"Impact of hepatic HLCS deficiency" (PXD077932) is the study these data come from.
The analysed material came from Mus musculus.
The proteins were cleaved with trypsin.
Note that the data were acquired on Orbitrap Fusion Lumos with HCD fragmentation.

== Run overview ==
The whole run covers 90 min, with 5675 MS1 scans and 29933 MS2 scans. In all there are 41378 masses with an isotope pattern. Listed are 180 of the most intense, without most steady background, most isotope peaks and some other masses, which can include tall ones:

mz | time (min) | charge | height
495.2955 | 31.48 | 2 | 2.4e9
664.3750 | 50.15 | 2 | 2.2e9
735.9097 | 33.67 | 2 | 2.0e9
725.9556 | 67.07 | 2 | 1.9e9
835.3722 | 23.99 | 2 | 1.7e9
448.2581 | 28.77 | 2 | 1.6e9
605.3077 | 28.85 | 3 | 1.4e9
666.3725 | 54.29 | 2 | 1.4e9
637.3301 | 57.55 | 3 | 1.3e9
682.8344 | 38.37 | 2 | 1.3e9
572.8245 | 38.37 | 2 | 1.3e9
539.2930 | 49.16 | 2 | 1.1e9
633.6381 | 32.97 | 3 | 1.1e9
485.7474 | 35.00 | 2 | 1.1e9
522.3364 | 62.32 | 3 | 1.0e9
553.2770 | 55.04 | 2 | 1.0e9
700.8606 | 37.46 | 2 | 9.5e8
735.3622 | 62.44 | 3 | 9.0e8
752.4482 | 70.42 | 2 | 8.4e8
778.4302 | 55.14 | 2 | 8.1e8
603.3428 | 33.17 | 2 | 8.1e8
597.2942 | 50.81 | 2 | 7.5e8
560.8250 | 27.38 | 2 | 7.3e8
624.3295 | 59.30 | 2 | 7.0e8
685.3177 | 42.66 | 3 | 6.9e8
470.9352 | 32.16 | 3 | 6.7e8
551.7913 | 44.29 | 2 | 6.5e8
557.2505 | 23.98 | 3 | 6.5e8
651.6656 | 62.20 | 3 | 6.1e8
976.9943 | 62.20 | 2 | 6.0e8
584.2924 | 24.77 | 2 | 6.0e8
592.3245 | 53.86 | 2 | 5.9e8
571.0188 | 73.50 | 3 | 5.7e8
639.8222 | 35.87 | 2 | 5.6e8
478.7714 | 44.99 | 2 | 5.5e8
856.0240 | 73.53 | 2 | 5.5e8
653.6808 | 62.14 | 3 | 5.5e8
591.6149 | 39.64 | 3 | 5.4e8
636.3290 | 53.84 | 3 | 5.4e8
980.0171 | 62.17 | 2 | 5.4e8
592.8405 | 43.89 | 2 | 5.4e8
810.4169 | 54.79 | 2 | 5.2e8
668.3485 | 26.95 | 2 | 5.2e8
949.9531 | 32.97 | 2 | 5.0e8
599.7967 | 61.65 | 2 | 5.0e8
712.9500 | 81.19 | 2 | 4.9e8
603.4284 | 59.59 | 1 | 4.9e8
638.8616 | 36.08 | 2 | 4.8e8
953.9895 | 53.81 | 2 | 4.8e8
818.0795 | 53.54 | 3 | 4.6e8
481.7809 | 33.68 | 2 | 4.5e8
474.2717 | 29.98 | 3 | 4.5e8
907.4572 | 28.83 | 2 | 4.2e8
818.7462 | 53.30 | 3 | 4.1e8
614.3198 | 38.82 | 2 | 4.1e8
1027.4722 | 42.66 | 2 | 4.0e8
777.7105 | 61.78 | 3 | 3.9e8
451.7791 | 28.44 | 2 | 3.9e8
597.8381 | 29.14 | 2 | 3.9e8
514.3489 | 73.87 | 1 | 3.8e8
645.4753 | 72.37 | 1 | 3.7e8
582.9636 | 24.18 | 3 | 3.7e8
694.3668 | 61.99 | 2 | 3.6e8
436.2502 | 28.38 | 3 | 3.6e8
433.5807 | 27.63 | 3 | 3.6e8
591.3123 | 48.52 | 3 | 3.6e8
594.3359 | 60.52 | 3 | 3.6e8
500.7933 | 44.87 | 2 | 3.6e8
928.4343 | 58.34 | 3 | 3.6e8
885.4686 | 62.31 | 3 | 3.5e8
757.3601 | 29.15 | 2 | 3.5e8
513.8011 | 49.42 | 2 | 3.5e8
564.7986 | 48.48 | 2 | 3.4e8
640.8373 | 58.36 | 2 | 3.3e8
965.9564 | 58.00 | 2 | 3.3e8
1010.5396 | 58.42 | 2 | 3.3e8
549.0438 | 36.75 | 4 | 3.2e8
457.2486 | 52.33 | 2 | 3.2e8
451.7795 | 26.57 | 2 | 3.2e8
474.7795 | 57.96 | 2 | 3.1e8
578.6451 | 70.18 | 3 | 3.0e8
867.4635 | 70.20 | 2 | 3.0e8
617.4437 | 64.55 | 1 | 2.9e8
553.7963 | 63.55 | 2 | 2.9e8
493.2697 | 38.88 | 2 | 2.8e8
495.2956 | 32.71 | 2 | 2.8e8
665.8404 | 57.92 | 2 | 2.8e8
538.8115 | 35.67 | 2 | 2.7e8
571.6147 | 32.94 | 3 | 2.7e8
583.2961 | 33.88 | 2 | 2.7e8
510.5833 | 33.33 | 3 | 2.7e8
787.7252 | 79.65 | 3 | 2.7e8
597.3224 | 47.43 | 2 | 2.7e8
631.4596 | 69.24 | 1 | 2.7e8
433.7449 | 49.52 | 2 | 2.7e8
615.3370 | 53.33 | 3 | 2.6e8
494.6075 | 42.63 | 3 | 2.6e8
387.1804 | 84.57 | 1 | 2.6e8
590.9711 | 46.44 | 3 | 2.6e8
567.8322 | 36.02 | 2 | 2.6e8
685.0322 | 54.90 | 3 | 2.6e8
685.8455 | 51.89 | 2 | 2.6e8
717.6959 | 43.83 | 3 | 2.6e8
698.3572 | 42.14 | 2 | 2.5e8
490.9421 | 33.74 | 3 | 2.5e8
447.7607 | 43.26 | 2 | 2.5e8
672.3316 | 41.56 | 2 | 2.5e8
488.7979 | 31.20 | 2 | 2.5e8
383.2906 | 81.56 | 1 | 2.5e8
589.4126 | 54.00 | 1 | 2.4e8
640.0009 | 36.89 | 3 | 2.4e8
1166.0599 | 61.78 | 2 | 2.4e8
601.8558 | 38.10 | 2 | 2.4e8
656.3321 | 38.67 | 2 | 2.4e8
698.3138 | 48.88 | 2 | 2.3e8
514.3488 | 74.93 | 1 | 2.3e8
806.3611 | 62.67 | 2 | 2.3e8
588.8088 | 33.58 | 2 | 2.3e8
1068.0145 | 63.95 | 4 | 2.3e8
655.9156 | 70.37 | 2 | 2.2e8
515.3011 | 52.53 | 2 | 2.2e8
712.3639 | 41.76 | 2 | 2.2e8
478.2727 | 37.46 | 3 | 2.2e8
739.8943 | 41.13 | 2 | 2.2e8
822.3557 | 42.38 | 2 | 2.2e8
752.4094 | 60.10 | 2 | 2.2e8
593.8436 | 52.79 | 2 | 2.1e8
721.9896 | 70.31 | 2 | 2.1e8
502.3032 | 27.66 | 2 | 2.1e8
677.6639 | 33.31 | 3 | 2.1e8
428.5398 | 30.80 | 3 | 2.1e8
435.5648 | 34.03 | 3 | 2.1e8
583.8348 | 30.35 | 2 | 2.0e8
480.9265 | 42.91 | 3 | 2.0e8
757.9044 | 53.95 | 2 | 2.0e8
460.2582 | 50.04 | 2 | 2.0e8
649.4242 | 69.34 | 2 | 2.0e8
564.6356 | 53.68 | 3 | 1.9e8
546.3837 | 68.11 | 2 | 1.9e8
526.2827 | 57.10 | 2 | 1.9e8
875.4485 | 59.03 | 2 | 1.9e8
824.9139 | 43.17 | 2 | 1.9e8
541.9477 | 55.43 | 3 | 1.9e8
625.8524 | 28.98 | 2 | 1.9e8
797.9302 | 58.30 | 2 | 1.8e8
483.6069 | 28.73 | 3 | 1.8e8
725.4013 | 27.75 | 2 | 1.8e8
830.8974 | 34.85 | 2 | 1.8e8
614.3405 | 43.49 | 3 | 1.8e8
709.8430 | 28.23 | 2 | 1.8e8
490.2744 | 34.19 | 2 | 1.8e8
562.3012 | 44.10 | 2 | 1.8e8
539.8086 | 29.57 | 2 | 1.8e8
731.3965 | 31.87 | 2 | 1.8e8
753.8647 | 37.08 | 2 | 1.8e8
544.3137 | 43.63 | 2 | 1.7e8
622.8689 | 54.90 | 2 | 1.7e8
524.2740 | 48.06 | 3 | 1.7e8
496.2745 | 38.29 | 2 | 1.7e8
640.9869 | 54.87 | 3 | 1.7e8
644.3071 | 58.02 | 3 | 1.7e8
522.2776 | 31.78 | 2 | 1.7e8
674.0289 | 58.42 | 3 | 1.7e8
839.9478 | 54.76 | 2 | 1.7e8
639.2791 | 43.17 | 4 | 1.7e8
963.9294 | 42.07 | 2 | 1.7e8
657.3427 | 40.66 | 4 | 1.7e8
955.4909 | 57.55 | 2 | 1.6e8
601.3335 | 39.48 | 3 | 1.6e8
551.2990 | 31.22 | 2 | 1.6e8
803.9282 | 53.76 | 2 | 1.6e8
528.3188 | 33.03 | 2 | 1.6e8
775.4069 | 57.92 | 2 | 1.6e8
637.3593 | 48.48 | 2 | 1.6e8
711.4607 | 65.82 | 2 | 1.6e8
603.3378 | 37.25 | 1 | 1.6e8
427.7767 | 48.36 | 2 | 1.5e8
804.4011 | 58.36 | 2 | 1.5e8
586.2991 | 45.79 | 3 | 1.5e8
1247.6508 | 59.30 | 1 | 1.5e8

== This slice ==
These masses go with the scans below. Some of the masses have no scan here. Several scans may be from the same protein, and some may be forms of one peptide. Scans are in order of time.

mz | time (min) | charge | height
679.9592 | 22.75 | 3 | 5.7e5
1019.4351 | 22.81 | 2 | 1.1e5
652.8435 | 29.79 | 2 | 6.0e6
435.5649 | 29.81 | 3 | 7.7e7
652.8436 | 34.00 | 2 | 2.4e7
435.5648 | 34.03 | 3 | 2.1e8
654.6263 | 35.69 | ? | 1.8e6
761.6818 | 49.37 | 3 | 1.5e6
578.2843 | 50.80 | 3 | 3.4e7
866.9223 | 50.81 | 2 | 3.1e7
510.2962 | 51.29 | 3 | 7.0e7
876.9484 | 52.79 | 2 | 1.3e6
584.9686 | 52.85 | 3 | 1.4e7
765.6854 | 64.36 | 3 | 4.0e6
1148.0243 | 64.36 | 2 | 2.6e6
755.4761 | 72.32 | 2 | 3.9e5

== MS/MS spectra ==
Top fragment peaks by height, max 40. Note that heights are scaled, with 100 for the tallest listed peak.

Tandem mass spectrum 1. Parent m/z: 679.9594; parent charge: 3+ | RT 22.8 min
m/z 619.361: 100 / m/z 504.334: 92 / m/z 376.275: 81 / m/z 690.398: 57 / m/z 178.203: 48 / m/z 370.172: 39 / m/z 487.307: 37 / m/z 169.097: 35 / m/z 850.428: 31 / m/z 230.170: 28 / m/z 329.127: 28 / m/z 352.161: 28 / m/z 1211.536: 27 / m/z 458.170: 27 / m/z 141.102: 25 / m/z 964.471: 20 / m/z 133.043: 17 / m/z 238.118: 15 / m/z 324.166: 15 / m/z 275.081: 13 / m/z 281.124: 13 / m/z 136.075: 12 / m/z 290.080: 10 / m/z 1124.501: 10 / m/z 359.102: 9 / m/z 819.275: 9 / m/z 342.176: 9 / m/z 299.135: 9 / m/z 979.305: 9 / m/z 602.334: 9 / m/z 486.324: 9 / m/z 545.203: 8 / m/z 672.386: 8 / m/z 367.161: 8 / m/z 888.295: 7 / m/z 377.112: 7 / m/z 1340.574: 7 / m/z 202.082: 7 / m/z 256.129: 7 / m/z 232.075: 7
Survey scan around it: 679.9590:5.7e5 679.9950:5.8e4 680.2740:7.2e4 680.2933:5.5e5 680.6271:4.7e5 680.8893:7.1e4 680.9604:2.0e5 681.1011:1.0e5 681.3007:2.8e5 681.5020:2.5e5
Peptide candidates:
1. GGSPAPAC[Carbamidomethyl]ESC[Carbamidomethyl]NC[Carbamidomethyl]ADQK[TMT6plex]	secure
Source protein: 2-(3-amino-3-carboxypropyl)histidine synthase subunit 1 (Dph1, Q5NCQ5)
Annotation: y3 at 619.361, y2 at 504.334, y1 at 376.275, y4 at 690.398, b5 at 370.172, y2-NH3 at 487.307, internal PA at 169.097, y5 at 850.428, cleaved tag at 230.170, internal PAC[Carbamidomethyl] at 329.127, b5-H2O at 352.161, y8 at 1211.536, internal PAC[Carbamidomethyl]E at 458.170, internal PA-CO at 141.102, y6 at 964.471, imm. C(cam) at 133.043, internal SPA-H2O at 238.118, internal C[Carbamidomethyl]N at 275.081, b4-H2O at 281.124, internal C[Carbamidomethyl]E at 290.080, y7 at 1124.501, internal C[Carbamidomethyl]ES-H2O at 359.102, a5 at 342.176, b4 at 299.135, y3-NH3 at 602.334, y2-H2O at 486.324, internal PAC[Carbamidomethyl]ES at 545.203, y4-H2O at 672.386, internal C[Carbamidomethyl]ES at 377.112, y9 at 1340.574, b3 at 202.082, internal SPA at 256.129, internal AC[Carbamidomethyl] at 232.075

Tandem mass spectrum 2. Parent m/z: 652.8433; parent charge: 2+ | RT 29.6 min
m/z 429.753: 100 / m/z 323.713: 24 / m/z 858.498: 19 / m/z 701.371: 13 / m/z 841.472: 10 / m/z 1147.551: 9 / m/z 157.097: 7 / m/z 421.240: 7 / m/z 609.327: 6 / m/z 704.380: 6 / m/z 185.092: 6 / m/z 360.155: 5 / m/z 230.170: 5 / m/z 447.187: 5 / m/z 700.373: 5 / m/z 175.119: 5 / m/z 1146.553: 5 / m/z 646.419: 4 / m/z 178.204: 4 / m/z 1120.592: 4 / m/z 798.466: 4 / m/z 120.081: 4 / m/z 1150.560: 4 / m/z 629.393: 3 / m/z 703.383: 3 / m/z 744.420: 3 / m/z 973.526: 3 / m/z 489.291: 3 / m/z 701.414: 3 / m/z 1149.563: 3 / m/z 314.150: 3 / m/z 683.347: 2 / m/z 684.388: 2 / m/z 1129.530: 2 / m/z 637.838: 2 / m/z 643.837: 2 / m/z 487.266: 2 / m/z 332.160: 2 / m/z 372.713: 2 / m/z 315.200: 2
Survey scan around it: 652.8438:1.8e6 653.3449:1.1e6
Peptide candidates:
1. SPFDPDNK[TMT6plex]R	secure
Source protein: Sarcosine dehydrogenase, mitochondrial (Sardh, Q99LB7)
Annotation: y5^2+ at 429.753, y5 at 858.498, y5-NH3 at 841.472, a2 at 157.097, y5-NH3^2+ at 421.240, y8^2+ at 609.327, b2 at 185.092, internal PFD at 360.155, cleaved tag at 230.170, b4 at 447.187, y1 at 175.119, y3 at 646.419, y7 at 1120.592, imm. F at 120.081, y3-NH3 at 629.393, y4-NH3 at 744.420, y6 at 973.526, b3-H2O at 314.150, internal PDNK[TMT6plex] at 684.388, prec-H2O^2+ at 643.837, y6^2+ at 487.266, b3 at 332.160, y4-NH3^2+ at 372.713

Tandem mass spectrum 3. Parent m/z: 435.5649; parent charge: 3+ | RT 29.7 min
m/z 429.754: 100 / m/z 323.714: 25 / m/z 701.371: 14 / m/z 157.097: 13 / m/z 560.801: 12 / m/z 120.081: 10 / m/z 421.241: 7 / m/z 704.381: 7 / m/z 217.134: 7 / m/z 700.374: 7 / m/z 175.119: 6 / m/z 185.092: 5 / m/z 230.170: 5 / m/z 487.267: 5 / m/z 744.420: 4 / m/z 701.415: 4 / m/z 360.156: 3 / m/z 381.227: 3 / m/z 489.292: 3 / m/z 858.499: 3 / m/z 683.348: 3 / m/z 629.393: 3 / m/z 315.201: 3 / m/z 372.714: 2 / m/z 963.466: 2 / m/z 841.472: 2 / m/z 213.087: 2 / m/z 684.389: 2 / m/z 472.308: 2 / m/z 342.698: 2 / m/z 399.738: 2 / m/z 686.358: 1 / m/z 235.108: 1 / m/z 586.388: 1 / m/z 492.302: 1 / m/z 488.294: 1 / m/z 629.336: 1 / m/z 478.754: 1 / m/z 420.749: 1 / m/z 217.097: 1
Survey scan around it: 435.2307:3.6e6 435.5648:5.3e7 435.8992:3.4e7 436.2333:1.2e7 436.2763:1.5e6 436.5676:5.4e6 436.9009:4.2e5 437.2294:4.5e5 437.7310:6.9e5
Same neutral mass as scan 2, at another charge and at about the same time. The peaks in common include that scan's b2, y1, y5, y5^2+ and y6^2+.
Peptide candidates:
1. SPFDPDNK[TMT6plex]R	secure
Source protein: Sarcosine dehydrogenase, mitochondrial (Sardh, Q99LB7)
Annotation: y5^2+ at 429.754, y3^2+ at 323.714, a2 at 157.097, y7^2+ at 560.801, imm. F at 120.081, y5-NH3^2+ at 421.241, y1 at 175.119, b2 at 185.092, cleaved tag at 230.170, y6^2+ at 487.267, y4-NH3 at 744.420, internal PFD at 360.156, y4^2+ at 381.227, y5 at 858.499, y3-NH3 at 629.393, y3-NH3^2+ at 315.201, y4-NH3^2+ at 372.714, y5-NH3 at 841.472, internal DP at 213.087, internal PDNK[TMT6plex] at 684.389, internal NK[TMT6plex] at 472.308, y6-NH3^2+ at 478.754, y5-H2O^2+ at 420.749

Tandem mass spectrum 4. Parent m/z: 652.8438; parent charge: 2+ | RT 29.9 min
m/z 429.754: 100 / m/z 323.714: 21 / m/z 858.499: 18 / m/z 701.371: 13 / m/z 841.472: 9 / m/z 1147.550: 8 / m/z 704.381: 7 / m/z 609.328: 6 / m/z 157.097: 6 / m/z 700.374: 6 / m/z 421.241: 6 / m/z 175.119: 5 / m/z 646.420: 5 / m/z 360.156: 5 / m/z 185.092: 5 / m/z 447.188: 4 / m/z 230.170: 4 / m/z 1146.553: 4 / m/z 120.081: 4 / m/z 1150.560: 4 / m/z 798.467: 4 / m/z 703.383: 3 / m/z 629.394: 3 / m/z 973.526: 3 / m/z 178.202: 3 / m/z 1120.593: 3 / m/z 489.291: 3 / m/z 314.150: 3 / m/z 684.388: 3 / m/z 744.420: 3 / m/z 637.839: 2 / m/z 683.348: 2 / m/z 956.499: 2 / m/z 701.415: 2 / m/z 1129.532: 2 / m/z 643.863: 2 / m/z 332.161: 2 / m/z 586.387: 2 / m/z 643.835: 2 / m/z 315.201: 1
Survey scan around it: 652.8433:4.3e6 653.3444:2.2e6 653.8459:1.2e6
The same neutral mass as scan 3, at another charge and at about the same time. The peaks in common include that scan's b2, y1, y5 and y5^2+.
Peptide candidates:
1. SPFDPDNK[TMT6plex]R	secure
Source protein: Sarcosine dehydrogenase, mitochondrial (Sardh, Q99LB7)
Annotation: y5^2+ at 429.754, y5 at 858.499, y5-NH3 at 841.472, y8^2+ at 609.328, a2 at 157.097, y5-NH3^2+ at 421.241, y1 at 175.119, y3 at 646.420, internal PFD at 360.156, b2 at 185.092, b4 at 447.188, cleaved tag at 230.170, imm. F at 120.081, y3-NH3 at 629.394, y6 at 973.526, y7 at 1120.593, b3-H2O at 314.150, internal PDNK[TMT6plex] at 684.388, y4-NH3 at 744.420, y6-NH3 at 956.499, b3 at 332.161, prec-H2O^2+ at 643.835

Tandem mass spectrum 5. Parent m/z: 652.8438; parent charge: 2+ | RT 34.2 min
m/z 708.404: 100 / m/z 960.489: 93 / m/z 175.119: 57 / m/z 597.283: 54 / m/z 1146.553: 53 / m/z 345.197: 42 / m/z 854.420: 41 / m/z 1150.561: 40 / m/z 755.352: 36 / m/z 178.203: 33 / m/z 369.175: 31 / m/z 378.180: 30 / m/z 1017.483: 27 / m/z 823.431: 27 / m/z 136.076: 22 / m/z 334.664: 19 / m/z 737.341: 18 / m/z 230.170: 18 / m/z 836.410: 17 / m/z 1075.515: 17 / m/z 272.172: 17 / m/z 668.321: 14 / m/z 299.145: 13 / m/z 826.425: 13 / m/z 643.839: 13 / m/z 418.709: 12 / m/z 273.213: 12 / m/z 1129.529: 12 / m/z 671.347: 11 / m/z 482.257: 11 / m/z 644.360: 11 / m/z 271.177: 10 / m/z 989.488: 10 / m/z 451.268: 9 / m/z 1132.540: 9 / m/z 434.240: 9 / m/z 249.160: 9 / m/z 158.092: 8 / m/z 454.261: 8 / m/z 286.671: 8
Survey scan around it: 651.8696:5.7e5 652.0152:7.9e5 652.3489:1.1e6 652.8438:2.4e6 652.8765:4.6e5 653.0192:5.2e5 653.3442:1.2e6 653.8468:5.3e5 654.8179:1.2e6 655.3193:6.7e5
Peptide candidates:
1. [TMT6plex]-DHDASVYLR	secure
Source protein: Sarcosine dehydrogenase, mitochondrial (Sardh, Q99LB7)
Annotation: y6 at 708.404, y8 at 960.489, y1 at 175.119, b3 at 597.283, b1 at 345.197, b6 at 854.420, b5 at 755.352, b5-H2O^2+ at 369.175, b5^2+ at 378.180, b7 at 1017.483, y7 at 823.431, imm. Y at 136.076, b4^2+ at 334.664, b5-H2O at 737.341, cleaved tag at 230.170, b6-H2O at 836.410, b4 at 668.321, a6 at 826.425, prec-H2O^2+ at 643.839, b6-H2O^2+ at 418.709, b2 at 482.257, y2-NH3 at 271.177, a7 at 989.488, y3 at 451.268, y3-NH3 at 434.240, y1-NH3 at 158.092, a2 at 454.261

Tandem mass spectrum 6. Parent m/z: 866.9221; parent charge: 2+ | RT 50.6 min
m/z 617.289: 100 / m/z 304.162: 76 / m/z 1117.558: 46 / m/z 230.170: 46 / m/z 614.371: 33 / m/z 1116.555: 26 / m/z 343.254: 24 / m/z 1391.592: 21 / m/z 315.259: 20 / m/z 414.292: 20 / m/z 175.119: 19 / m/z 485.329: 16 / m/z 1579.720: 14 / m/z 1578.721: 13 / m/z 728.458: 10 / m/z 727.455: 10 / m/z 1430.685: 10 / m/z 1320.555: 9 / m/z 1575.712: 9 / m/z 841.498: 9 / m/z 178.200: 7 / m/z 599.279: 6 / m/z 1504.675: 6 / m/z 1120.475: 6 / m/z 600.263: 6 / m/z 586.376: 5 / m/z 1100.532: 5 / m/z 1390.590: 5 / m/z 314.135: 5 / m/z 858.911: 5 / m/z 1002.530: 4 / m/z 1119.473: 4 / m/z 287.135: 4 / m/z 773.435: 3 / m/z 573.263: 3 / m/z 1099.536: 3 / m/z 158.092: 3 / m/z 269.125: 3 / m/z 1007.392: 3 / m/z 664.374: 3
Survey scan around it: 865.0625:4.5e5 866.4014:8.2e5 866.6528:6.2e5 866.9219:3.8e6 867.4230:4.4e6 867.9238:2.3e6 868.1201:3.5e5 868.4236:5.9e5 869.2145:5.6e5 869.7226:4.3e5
Peptide candidates:
1. [TMT6plex]-IAAELNC[Carbamidomethyl]DPTDER	secure
Source protein: Kynureninase (Kynu, Q9CXF0)
Annotation: y5 at 617.289, y2 at 304.162, cleaved tag at 230.170, b4 at 614.371, b8 at 1116.555, b1 at 343.254, a1 at 315.259, b2 at 414.292, y1 at 175.119, b3 at 485.329, b5 at 727.455, b6 at 841.498, y5-H2O at 599.279, y5-NH3 at 600.263, a4 at 586.376, y12 at 1390.590, internal DPT at 314.135, y9 at 1119.473, y2-NH3 at 287.135, b8-NH3 at 1099.536, y1-NH3 at 158.092

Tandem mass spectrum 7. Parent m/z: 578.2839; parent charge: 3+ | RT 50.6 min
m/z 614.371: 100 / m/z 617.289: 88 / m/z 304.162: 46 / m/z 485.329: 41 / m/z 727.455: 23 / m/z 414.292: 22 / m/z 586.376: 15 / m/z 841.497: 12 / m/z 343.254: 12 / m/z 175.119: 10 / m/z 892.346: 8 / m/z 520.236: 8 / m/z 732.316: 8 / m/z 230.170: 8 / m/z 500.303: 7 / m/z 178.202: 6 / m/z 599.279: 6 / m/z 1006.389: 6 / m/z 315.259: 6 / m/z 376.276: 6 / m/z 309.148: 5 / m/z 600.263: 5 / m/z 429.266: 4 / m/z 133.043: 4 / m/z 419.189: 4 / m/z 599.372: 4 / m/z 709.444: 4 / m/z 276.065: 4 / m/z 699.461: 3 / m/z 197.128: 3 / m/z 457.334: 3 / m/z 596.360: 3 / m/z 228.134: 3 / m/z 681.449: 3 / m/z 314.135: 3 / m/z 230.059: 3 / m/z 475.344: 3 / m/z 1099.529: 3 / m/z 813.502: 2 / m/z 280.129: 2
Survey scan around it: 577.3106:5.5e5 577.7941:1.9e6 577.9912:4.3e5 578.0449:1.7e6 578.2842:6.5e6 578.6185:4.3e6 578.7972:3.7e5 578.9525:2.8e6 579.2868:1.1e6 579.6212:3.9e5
The same neutral mass as scan 6, at another charge and at about the same time. Recurring here: scan 6's b2, b3, b4, b5, b6, y1, y2 and y5.
Peptide candidates:
1. [TMT6plex]-IAAELNC[Carbamidomethyl]DPTDER	secure
Source protein: Kynureninase (Kynu, Q9CXF0)
Annotation: b4 at 614.371, y5 at 617.289, y2 at 304.162, b3 at 485.329, b5 at 727.455, b2 at 414.292, a4 at 586.376, b6 at 841.497, b1 at 343.254, y1 at 175.119, y7 at 892.346, y4 at 520.236, y6 at 732.316, cleaved tag at 230.170, y5-H2O at 599.279, y8 at 1006.389, a1 at 315.259, y5^2+ at 309.148, y5-NH3 at 600.263, imm. C(cam) at 133.043, y3 at 419.189, b5-H2O at 709.444, internal C[Carbamidomethyl]D at 276.065, a5 at 699.461, a3 at 457.334, b4-H2O at 596.360, internal LN at 228.134, internal DPT at 314.135, b8-NH3 at 1099.529, a6 at 813.502

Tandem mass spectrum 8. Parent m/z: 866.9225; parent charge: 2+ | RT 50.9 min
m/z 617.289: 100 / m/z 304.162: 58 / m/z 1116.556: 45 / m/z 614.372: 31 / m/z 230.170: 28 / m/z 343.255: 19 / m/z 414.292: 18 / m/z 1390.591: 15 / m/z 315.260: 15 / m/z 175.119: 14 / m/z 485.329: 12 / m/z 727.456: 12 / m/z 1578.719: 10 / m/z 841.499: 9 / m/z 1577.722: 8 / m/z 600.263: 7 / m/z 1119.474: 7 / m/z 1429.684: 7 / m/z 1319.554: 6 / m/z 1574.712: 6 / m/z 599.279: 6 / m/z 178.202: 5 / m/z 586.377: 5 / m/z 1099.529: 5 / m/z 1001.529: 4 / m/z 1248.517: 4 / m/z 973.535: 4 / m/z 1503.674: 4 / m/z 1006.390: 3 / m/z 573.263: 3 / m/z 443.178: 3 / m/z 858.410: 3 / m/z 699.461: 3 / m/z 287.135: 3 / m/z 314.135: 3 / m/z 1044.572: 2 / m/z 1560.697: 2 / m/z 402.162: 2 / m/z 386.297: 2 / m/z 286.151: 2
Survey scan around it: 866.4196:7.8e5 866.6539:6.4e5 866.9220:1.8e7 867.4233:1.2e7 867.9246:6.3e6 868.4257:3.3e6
Same neutral mass as scan 7, in a different charge state and at about the same time. Recurring here: that scan's b3, b4, b5, b6, y1, y2, y5 and y8.
Peptide candidates:
1. [TMT6plex]-IAAELNC[Carbamidomethyl]DPTDER	secure
Source protein: Kynureninase (Kynu, Q9CXF0)
Annotation: y5 at 617.289, y2 at 304.162, b8 at 1116.556, b4 at 614.372, cleaved tag at 230.170, b1 at 343.255, b2 at 414.292, y12 at 1390.591, a1 at 315.260, y1 at 175.119, b3 at 485.329, b5 at 727.456, b6 at 841.499, y5-NH3 at 600.263, y9 at 1119.474, b11 at 1429.684, y11 at 1319.554, y5-H2O at 599.279, a4 at 586.377, b8-NH3 at 1099.529, b7 at 1001.529, y10 at 1248.517, a7 at 973.535, y8 at 1006.390, internal PTDE at 443.178, prec-NH3^2+ at 858.410, a5 at 699.461, y2-NH3 at 287.135, internal DPT at 314.135, y3-NH3 at 402.162, a2 at 386.297, y2-H2O at 286.151

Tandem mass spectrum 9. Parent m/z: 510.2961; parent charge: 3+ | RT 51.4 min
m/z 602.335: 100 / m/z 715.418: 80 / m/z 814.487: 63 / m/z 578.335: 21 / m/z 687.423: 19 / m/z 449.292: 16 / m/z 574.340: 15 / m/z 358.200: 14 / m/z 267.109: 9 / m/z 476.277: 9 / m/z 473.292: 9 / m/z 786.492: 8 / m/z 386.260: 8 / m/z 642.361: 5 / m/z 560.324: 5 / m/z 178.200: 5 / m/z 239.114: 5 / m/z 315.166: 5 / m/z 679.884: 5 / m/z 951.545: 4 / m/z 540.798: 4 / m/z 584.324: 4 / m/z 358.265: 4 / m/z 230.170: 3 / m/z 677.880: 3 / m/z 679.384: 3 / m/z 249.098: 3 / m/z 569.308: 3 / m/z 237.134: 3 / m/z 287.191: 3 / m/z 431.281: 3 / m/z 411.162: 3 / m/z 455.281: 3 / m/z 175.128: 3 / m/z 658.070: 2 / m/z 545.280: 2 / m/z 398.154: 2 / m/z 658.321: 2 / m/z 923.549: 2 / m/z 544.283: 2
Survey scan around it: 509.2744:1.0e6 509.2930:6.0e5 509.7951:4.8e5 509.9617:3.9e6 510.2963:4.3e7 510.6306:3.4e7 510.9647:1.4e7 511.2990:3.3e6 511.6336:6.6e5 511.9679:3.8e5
Peptide candidates: unassigned

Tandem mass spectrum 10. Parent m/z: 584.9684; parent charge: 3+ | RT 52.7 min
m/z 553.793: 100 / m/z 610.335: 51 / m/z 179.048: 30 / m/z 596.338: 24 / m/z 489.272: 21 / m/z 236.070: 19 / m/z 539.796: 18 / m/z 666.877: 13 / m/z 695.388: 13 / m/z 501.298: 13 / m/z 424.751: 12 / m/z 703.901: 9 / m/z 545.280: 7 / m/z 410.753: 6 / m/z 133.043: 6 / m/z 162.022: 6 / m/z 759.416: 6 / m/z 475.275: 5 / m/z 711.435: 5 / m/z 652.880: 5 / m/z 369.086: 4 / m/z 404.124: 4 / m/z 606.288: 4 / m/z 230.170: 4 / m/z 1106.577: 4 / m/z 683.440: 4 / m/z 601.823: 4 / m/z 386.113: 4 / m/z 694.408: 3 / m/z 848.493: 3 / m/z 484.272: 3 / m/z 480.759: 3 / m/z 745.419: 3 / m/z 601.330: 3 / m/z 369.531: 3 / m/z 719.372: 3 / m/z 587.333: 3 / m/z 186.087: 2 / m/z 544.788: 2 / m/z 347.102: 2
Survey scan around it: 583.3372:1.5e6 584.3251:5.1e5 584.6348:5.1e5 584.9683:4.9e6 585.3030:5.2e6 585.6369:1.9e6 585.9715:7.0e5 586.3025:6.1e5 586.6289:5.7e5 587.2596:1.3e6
Peptide candidates:
1. [TMT6plex]-RDPLHEELLGQGC[Carbamidomethyl]	secure
Source protein: Sarcosine dehydrogenase, mitochondrial (Sardh, Q99LB7)
Annotation: b7^2+ at 553.793, b8^2+ at 610.335, y1 at 179.048, b6^2+ at 489.272, y2 at 236.070, b9^2+ at 666.877, b10^2+ at 695.388, b2 at 501.298, b5^2+ at 424.751, b7-NH3^2+ at 545.280, imm. C(cam) at 133.043, b11^2+ at 759.416, b4 at 711.435, y4-NH3 at 404.124, internal PLHEE at 606.288, cleaved tag at 230.170, b7 at 1106.577, a4 at 683.440, b8-NH3^2+ at 601.823, b4-NH3 at 694.408, b5 at 848.493, b2-NH3 at 484.272, b6-NH3^2+ at 480.759, b8-H2O^2+ at 601.330, internal PLHEEL at 719.372, internal GQ at 186.087, b7-H2O^2+ at 544.788, y3-NH3 at 347.102

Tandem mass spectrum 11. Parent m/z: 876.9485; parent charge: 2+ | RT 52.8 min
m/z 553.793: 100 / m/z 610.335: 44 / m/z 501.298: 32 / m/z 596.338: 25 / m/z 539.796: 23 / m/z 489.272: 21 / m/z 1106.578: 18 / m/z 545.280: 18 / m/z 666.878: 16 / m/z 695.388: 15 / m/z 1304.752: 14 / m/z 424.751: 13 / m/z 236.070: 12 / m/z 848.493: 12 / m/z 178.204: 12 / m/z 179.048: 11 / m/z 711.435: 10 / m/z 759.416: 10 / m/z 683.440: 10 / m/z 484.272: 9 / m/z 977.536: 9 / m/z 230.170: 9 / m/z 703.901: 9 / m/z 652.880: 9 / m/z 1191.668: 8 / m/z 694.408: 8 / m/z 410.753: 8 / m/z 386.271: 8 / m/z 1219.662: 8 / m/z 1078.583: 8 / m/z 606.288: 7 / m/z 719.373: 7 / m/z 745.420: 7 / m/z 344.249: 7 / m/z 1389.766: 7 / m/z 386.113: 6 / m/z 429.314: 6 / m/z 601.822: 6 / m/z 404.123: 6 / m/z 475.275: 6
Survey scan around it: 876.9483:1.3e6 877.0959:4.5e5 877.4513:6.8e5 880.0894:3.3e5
Same neutral mass as scan 10, in a different charge state and at about the same time. Recurring here: that scan's b7, b7^2+, b8^2+, b9^2+, b10^2+, b11^2+, y1 and y2.
Peptide candidates:
1. [TMT6plex]-RDPLHEELLGQGC[Carbamidomethyl]	secure
Source protein: Sarcosine dehydrogenase, mitochondrial (Sardh, Q99LB7)
Annotation: b7^2+ at 553.793, b8^2+ at 610.335, b2 at 501.298, b6^2+ at 489.272, b7 at 1106.578, b7-NH3^2+ at 545.280, b9^2+ at 666.878, b10^2+ at 695.388, y2 at 236.070, b5 at 848.493, y1 at 179.048, b4 at 711.435, b11^2+ at 759.416, a4 at 683.440, b2-NH3 at 484.272, b6 at 977.536, cleaved tag at 230.170, a8 at 1191.668, b4-NH3 at 694.408, b1 at 386.271, b8 at 1219.662, a7 at 1078.583, internal PLHEE at 606.288, internal PLHEEL at 719.373, b10 at 1389.766, b8-NH3^2+ at 601.822, y4-NH3 at 404.123

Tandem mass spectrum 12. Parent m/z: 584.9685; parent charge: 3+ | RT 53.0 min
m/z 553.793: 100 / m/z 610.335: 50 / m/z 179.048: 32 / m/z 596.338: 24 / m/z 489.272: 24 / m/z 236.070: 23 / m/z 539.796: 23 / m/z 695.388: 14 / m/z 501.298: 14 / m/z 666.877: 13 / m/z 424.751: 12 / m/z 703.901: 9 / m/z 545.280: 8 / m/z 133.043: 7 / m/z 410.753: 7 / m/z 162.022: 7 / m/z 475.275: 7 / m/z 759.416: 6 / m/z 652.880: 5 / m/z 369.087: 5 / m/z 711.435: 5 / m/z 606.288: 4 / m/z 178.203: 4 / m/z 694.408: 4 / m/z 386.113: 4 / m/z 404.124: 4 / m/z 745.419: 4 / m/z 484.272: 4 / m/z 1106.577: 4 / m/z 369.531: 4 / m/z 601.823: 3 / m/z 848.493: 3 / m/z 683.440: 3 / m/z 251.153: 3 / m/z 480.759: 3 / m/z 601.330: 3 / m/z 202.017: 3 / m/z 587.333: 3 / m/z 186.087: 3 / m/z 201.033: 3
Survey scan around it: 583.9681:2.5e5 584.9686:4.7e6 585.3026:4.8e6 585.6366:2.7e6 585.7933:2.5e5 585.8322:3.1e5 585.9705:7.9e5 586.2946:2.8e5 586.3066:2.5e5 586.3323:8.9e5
Same precursor as scan 10 and at about the same time. The peaks in common include scan 10's b7, b7^2+, b8^2+, b9^2+, b10^2+, b11^2+, y1 and y2.
Peptide candidates:
1. [TMT6plex]-RDPLHEELLGQGC[Carbamidomethyl]	secure
Source protein: Sarcosine dehydrogenase, mitochondrial (Sardh, Q99LB7)
Annotation: b7^2+ at 553.793, b8^2+ at 610.335, y1 at 179.048, b6^2+ at 489.272, y2 at 236.070, b10^2+ at 695.388, b2 at 501.298, b9^2+ at 666.877, b5^2+ at 424.751, b7-NH3^2+ at 545.280, imm. C(cam) at 133.043, b11^2+ at 759.416, b4 at 711.435, internal PLHEE at 606.288, b4-NH3 at 694.408, y4-NH3 at 404.124, b2-NH3 at 484.272, b7 at 1106.577, b8-NH3^2+ at 601.823, b5 at 848.493, a4 at 683.440, b2^2+ at 251.153, b6-NH3^2+ at 480.759, b8-H2O^2+ at 601.330, internal GQ at 186.087

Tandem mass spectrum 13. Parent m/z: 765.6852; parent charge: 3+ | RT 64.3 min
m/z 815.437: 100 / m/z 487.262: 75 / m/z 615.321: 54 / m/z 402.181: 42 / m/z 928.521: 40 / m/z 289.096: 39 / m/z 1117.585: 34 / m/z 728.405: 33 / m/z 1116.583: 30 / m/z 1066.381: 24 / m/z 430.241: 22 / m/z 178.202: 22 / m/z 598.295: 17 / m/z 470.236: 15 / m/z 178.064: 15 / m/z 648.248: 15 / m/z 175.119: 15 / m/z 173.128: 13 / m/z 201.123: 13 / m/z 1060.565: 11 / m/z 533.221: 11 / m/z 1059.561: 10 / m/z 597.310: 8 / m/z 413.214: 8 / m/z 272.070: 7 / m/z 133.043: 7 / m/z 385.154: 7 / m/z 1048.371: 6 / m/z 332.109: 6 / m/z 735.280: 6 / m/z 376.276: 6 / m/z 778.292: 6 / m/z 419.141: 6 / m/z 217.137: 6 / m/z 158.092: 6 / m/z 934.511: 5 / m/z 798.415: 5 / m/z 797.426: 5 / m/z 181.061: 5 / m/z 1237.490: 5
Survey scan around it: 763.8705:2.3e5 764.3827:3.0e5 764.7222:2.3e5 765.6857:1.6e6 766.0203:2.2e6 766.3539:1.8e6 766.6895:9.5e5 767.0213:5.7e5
Peptide candidates:
1. C[Carbamidomethyl]QLMDSSEDLGMLSIQGPASR	secure
Source protein: Sarcosine dehydrogenase, mitochondrial (Sardh, Q99LB7)
Annotation: y8 at 815.437, y5 at 487.262, y6 at 615.321, b3 at 402.181, y9 at 928.521, b2 at 289.096, y11 13C at 1117.585, y7 at 728.405, y11 at 1116.583, b9 at 1066.381, y4 at 430.241, y6-NH3 at 598.295, y5-NH3 at 470.236, b5 at 648.248, y1 at 175.119, internal LS-CO at 173.128, internal LS at 201.123, y10 13C at 1060.565, b4 at 533.221, y10 at 1059.561, y6-H2O at 597.310, y4-NH3 at 413.214, b2-NH3 at 272.070, a1 at 133.043, b3-NH3 at 385.154, b9-H2O at 1048.371, internal SED at 332.109, b6 at 735.280, internal DSSE at 419.141, y1-NH3 at 158.092, y8-NH3 at 798.415, y8-H2O at 797.426

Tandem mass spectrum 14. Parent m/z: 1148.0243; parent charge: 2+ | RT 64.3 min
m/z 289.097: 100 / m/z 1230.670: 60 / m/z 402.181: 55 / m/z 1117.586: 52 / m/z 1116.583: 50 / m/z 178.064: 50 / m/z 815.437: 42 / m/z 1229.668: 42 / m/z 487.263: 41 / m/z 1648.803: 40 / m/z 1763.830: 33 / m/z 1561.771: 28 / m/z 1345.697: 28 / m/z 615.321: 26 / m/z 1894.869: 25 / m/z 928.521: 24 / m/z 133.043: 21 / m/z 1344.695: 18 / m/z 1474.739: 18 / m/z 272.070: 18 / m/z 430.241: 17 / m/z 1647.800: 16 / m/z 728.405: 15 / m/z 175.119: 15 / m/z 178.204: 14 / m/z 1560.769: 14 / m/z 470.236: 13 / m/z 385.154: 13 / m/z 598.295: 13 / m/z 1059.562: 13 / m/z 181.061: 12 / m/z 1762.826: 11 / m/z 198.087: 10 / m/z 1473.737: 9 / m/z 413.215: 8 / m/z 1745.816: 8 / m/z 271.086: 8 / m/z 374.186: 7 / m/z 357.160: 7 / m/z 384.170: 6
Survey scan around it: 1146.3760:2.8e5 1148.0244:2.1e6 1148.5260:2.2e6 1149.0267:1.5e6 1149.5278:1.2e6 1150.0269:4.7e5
The same neutral mass as scan 13, at another charge and at about the same time. Recurring here: scan 13's y4, y5, y6, y7, y8, y9, y10 and y11.
Peptide candidates:
1. C[Carbamidomethyl]QLMDSSEDLGMLSIQGPASR	secure
Source protein: Sarcosine dehydrogenase, mitochondrial (Sardh, Q99LB7)
Annotation: b2 at 289.097, y12 13C at 1230.670, b3 at 402.181, y11 13C at 1117.586, y11 at 1116.583, y8 at 815.437, y12 at 1229.668, y5 at 487.263, y13 13C at 1345.697, y6 at 615.321, y9 at 928.521, a1 at 133.043, y13 at 1344.695, b2-NH3 at 272.070, y4 at 430.241, y16 at 1647.800, y7 at 728.405, y1 at 175.119, y15 at 1560.769, y5-NH3 at 470.236, b3-NH3 at 385.154, y6-NH3 at 598.295, y10 at 1059.562, y17 at 1762.826, y14 at 1473.737, y4-NH3 at 413.215, y17-NH3 at 1745.816, b2-H2O at 271.086, a3 at 374.186, b3-H2O at 384.170

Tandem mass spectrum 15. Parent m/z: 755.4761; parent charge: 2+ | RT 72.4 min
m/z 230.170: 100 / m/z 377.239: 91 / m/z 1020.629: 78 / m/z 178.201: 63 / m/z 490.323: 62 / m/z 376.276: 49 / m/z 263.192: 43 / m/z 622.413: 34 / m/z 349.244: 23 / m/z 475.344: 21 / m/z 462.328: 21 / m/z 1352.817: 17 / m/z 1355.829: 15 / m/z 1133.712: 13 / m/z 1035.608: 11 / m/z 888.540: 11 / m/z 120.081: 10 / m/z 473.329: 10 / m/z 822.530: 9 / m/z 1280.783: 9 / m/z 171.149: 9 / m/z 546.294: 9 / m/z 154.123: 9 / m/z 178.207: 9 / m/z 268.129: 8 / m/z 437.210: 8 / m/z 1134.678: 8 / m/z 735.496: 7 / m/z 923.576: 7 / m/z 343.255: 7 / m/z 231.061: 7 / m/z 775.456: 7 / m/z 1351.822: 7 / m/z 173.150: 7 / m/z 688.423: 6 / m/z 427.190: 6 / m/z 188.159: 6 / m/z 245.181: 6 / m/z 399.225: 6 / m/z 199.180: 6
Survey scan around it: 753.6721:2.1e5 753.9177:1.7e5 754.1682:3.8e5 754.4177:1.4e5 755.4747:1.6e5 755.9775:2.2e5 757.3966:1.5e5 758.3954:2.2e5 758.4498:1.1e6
Peptide candidates:
1. [TMT6plex]-FIPTSIFVK[TMT6plex]	secure
Source protein: Trafficking protein particle complex subunit 11 (Trappc11, B2RXC1)
Annotation: cleaved tag at 230.170, b1 at 377.239, y7 at 1020.629, b2 at 490.323, y1 at 376.276, y3 at 622.413, a1 at 349.244, y2 at 475.344, a2 at 462.328, y8 at 1133.712, b7 at 1035.608, b6 at 888.540, imm. F at 120.081, y5 at 822.530, internal PTSIF at 546.294, b8 at 1134.678, y4 at 735.496, y6 at 923.576, b5 at 775.456, b4 at 688.423, internal IPTS at 399.225

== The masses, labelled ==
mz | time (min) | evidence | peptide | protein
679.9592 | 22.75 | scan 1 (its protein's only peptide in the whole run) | GGSPAPAC[Carbamidomethyl]ESC[Carbamidomethyl]NC[Carbamidomethyl]ADQK[TMT6plex] | Dph1 (rests on one peptide)
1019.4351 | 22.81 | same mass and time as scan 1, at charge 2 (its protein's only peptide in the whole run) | GGSPAPAC[Carbamidomethyl]ESC[Carbamidomethyl]NC[Carbamidomethyl]ADQK[TMT6plex] | Dph1 (rests on one peptide)
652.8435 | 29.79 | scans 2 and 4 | SPFDPDNK[TMT6plex]R | Sardh
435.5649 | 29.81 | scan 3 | SPFDPDNK[TMT6plex]R | Sardh
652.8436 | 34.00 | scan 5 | [TMT6plex]-DHDASVYLR | Sardh
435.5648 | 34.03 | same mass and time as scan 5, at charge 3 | [TMT6plex]-DHDASVYLR | Sardh
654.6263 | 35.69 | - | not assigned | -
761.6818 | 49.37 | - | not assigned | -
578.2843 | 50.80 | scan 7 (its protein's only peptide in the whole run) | [TMT6plex]-IAAELNC[Carbamidomethyl]DPTDER | Kynu (rests on one peptide)
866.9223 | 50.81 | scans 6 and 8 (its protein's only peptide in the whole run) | [TMT6plex]-IAAELNC[Carbamidomethyl]DPTDER | Kynu (rests on one peptide)
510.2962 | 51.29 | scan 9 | not assigned | -
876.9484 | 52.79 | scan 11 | [TMT6plex]-RDPLHEELLGQGC[Carbamidomethyl] | Sardh
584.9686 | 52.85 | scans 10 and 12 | [TMT6plex]-RDPLHEELLGQGC[Carbamidomethyl] | Sardh
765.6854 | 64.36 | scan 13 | C[Carbamidomethyl]QLMDSSEDLGMLSIQGPASR | Sardh
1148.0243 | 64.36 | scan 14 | C[Carbamidomethyl]QLMDSSEDLGMLSIQGPASR | Sardh
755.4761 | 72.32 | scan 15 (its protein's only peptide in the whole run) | [TMT6plex]-FIPTSIFVK[TMT6plex] | Trappc11 (rests on one peptide)

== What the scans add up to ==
- Scans 2, 3, 4, 5, 10, 11, 12, 13 and 14: 4 peptides of Sarcosine dehydrogenase, mitochondrial (Sardh, Q99LB7). These scans cover residues 313-321, 486-498, 672-692 and 906-914 of its 919 residues.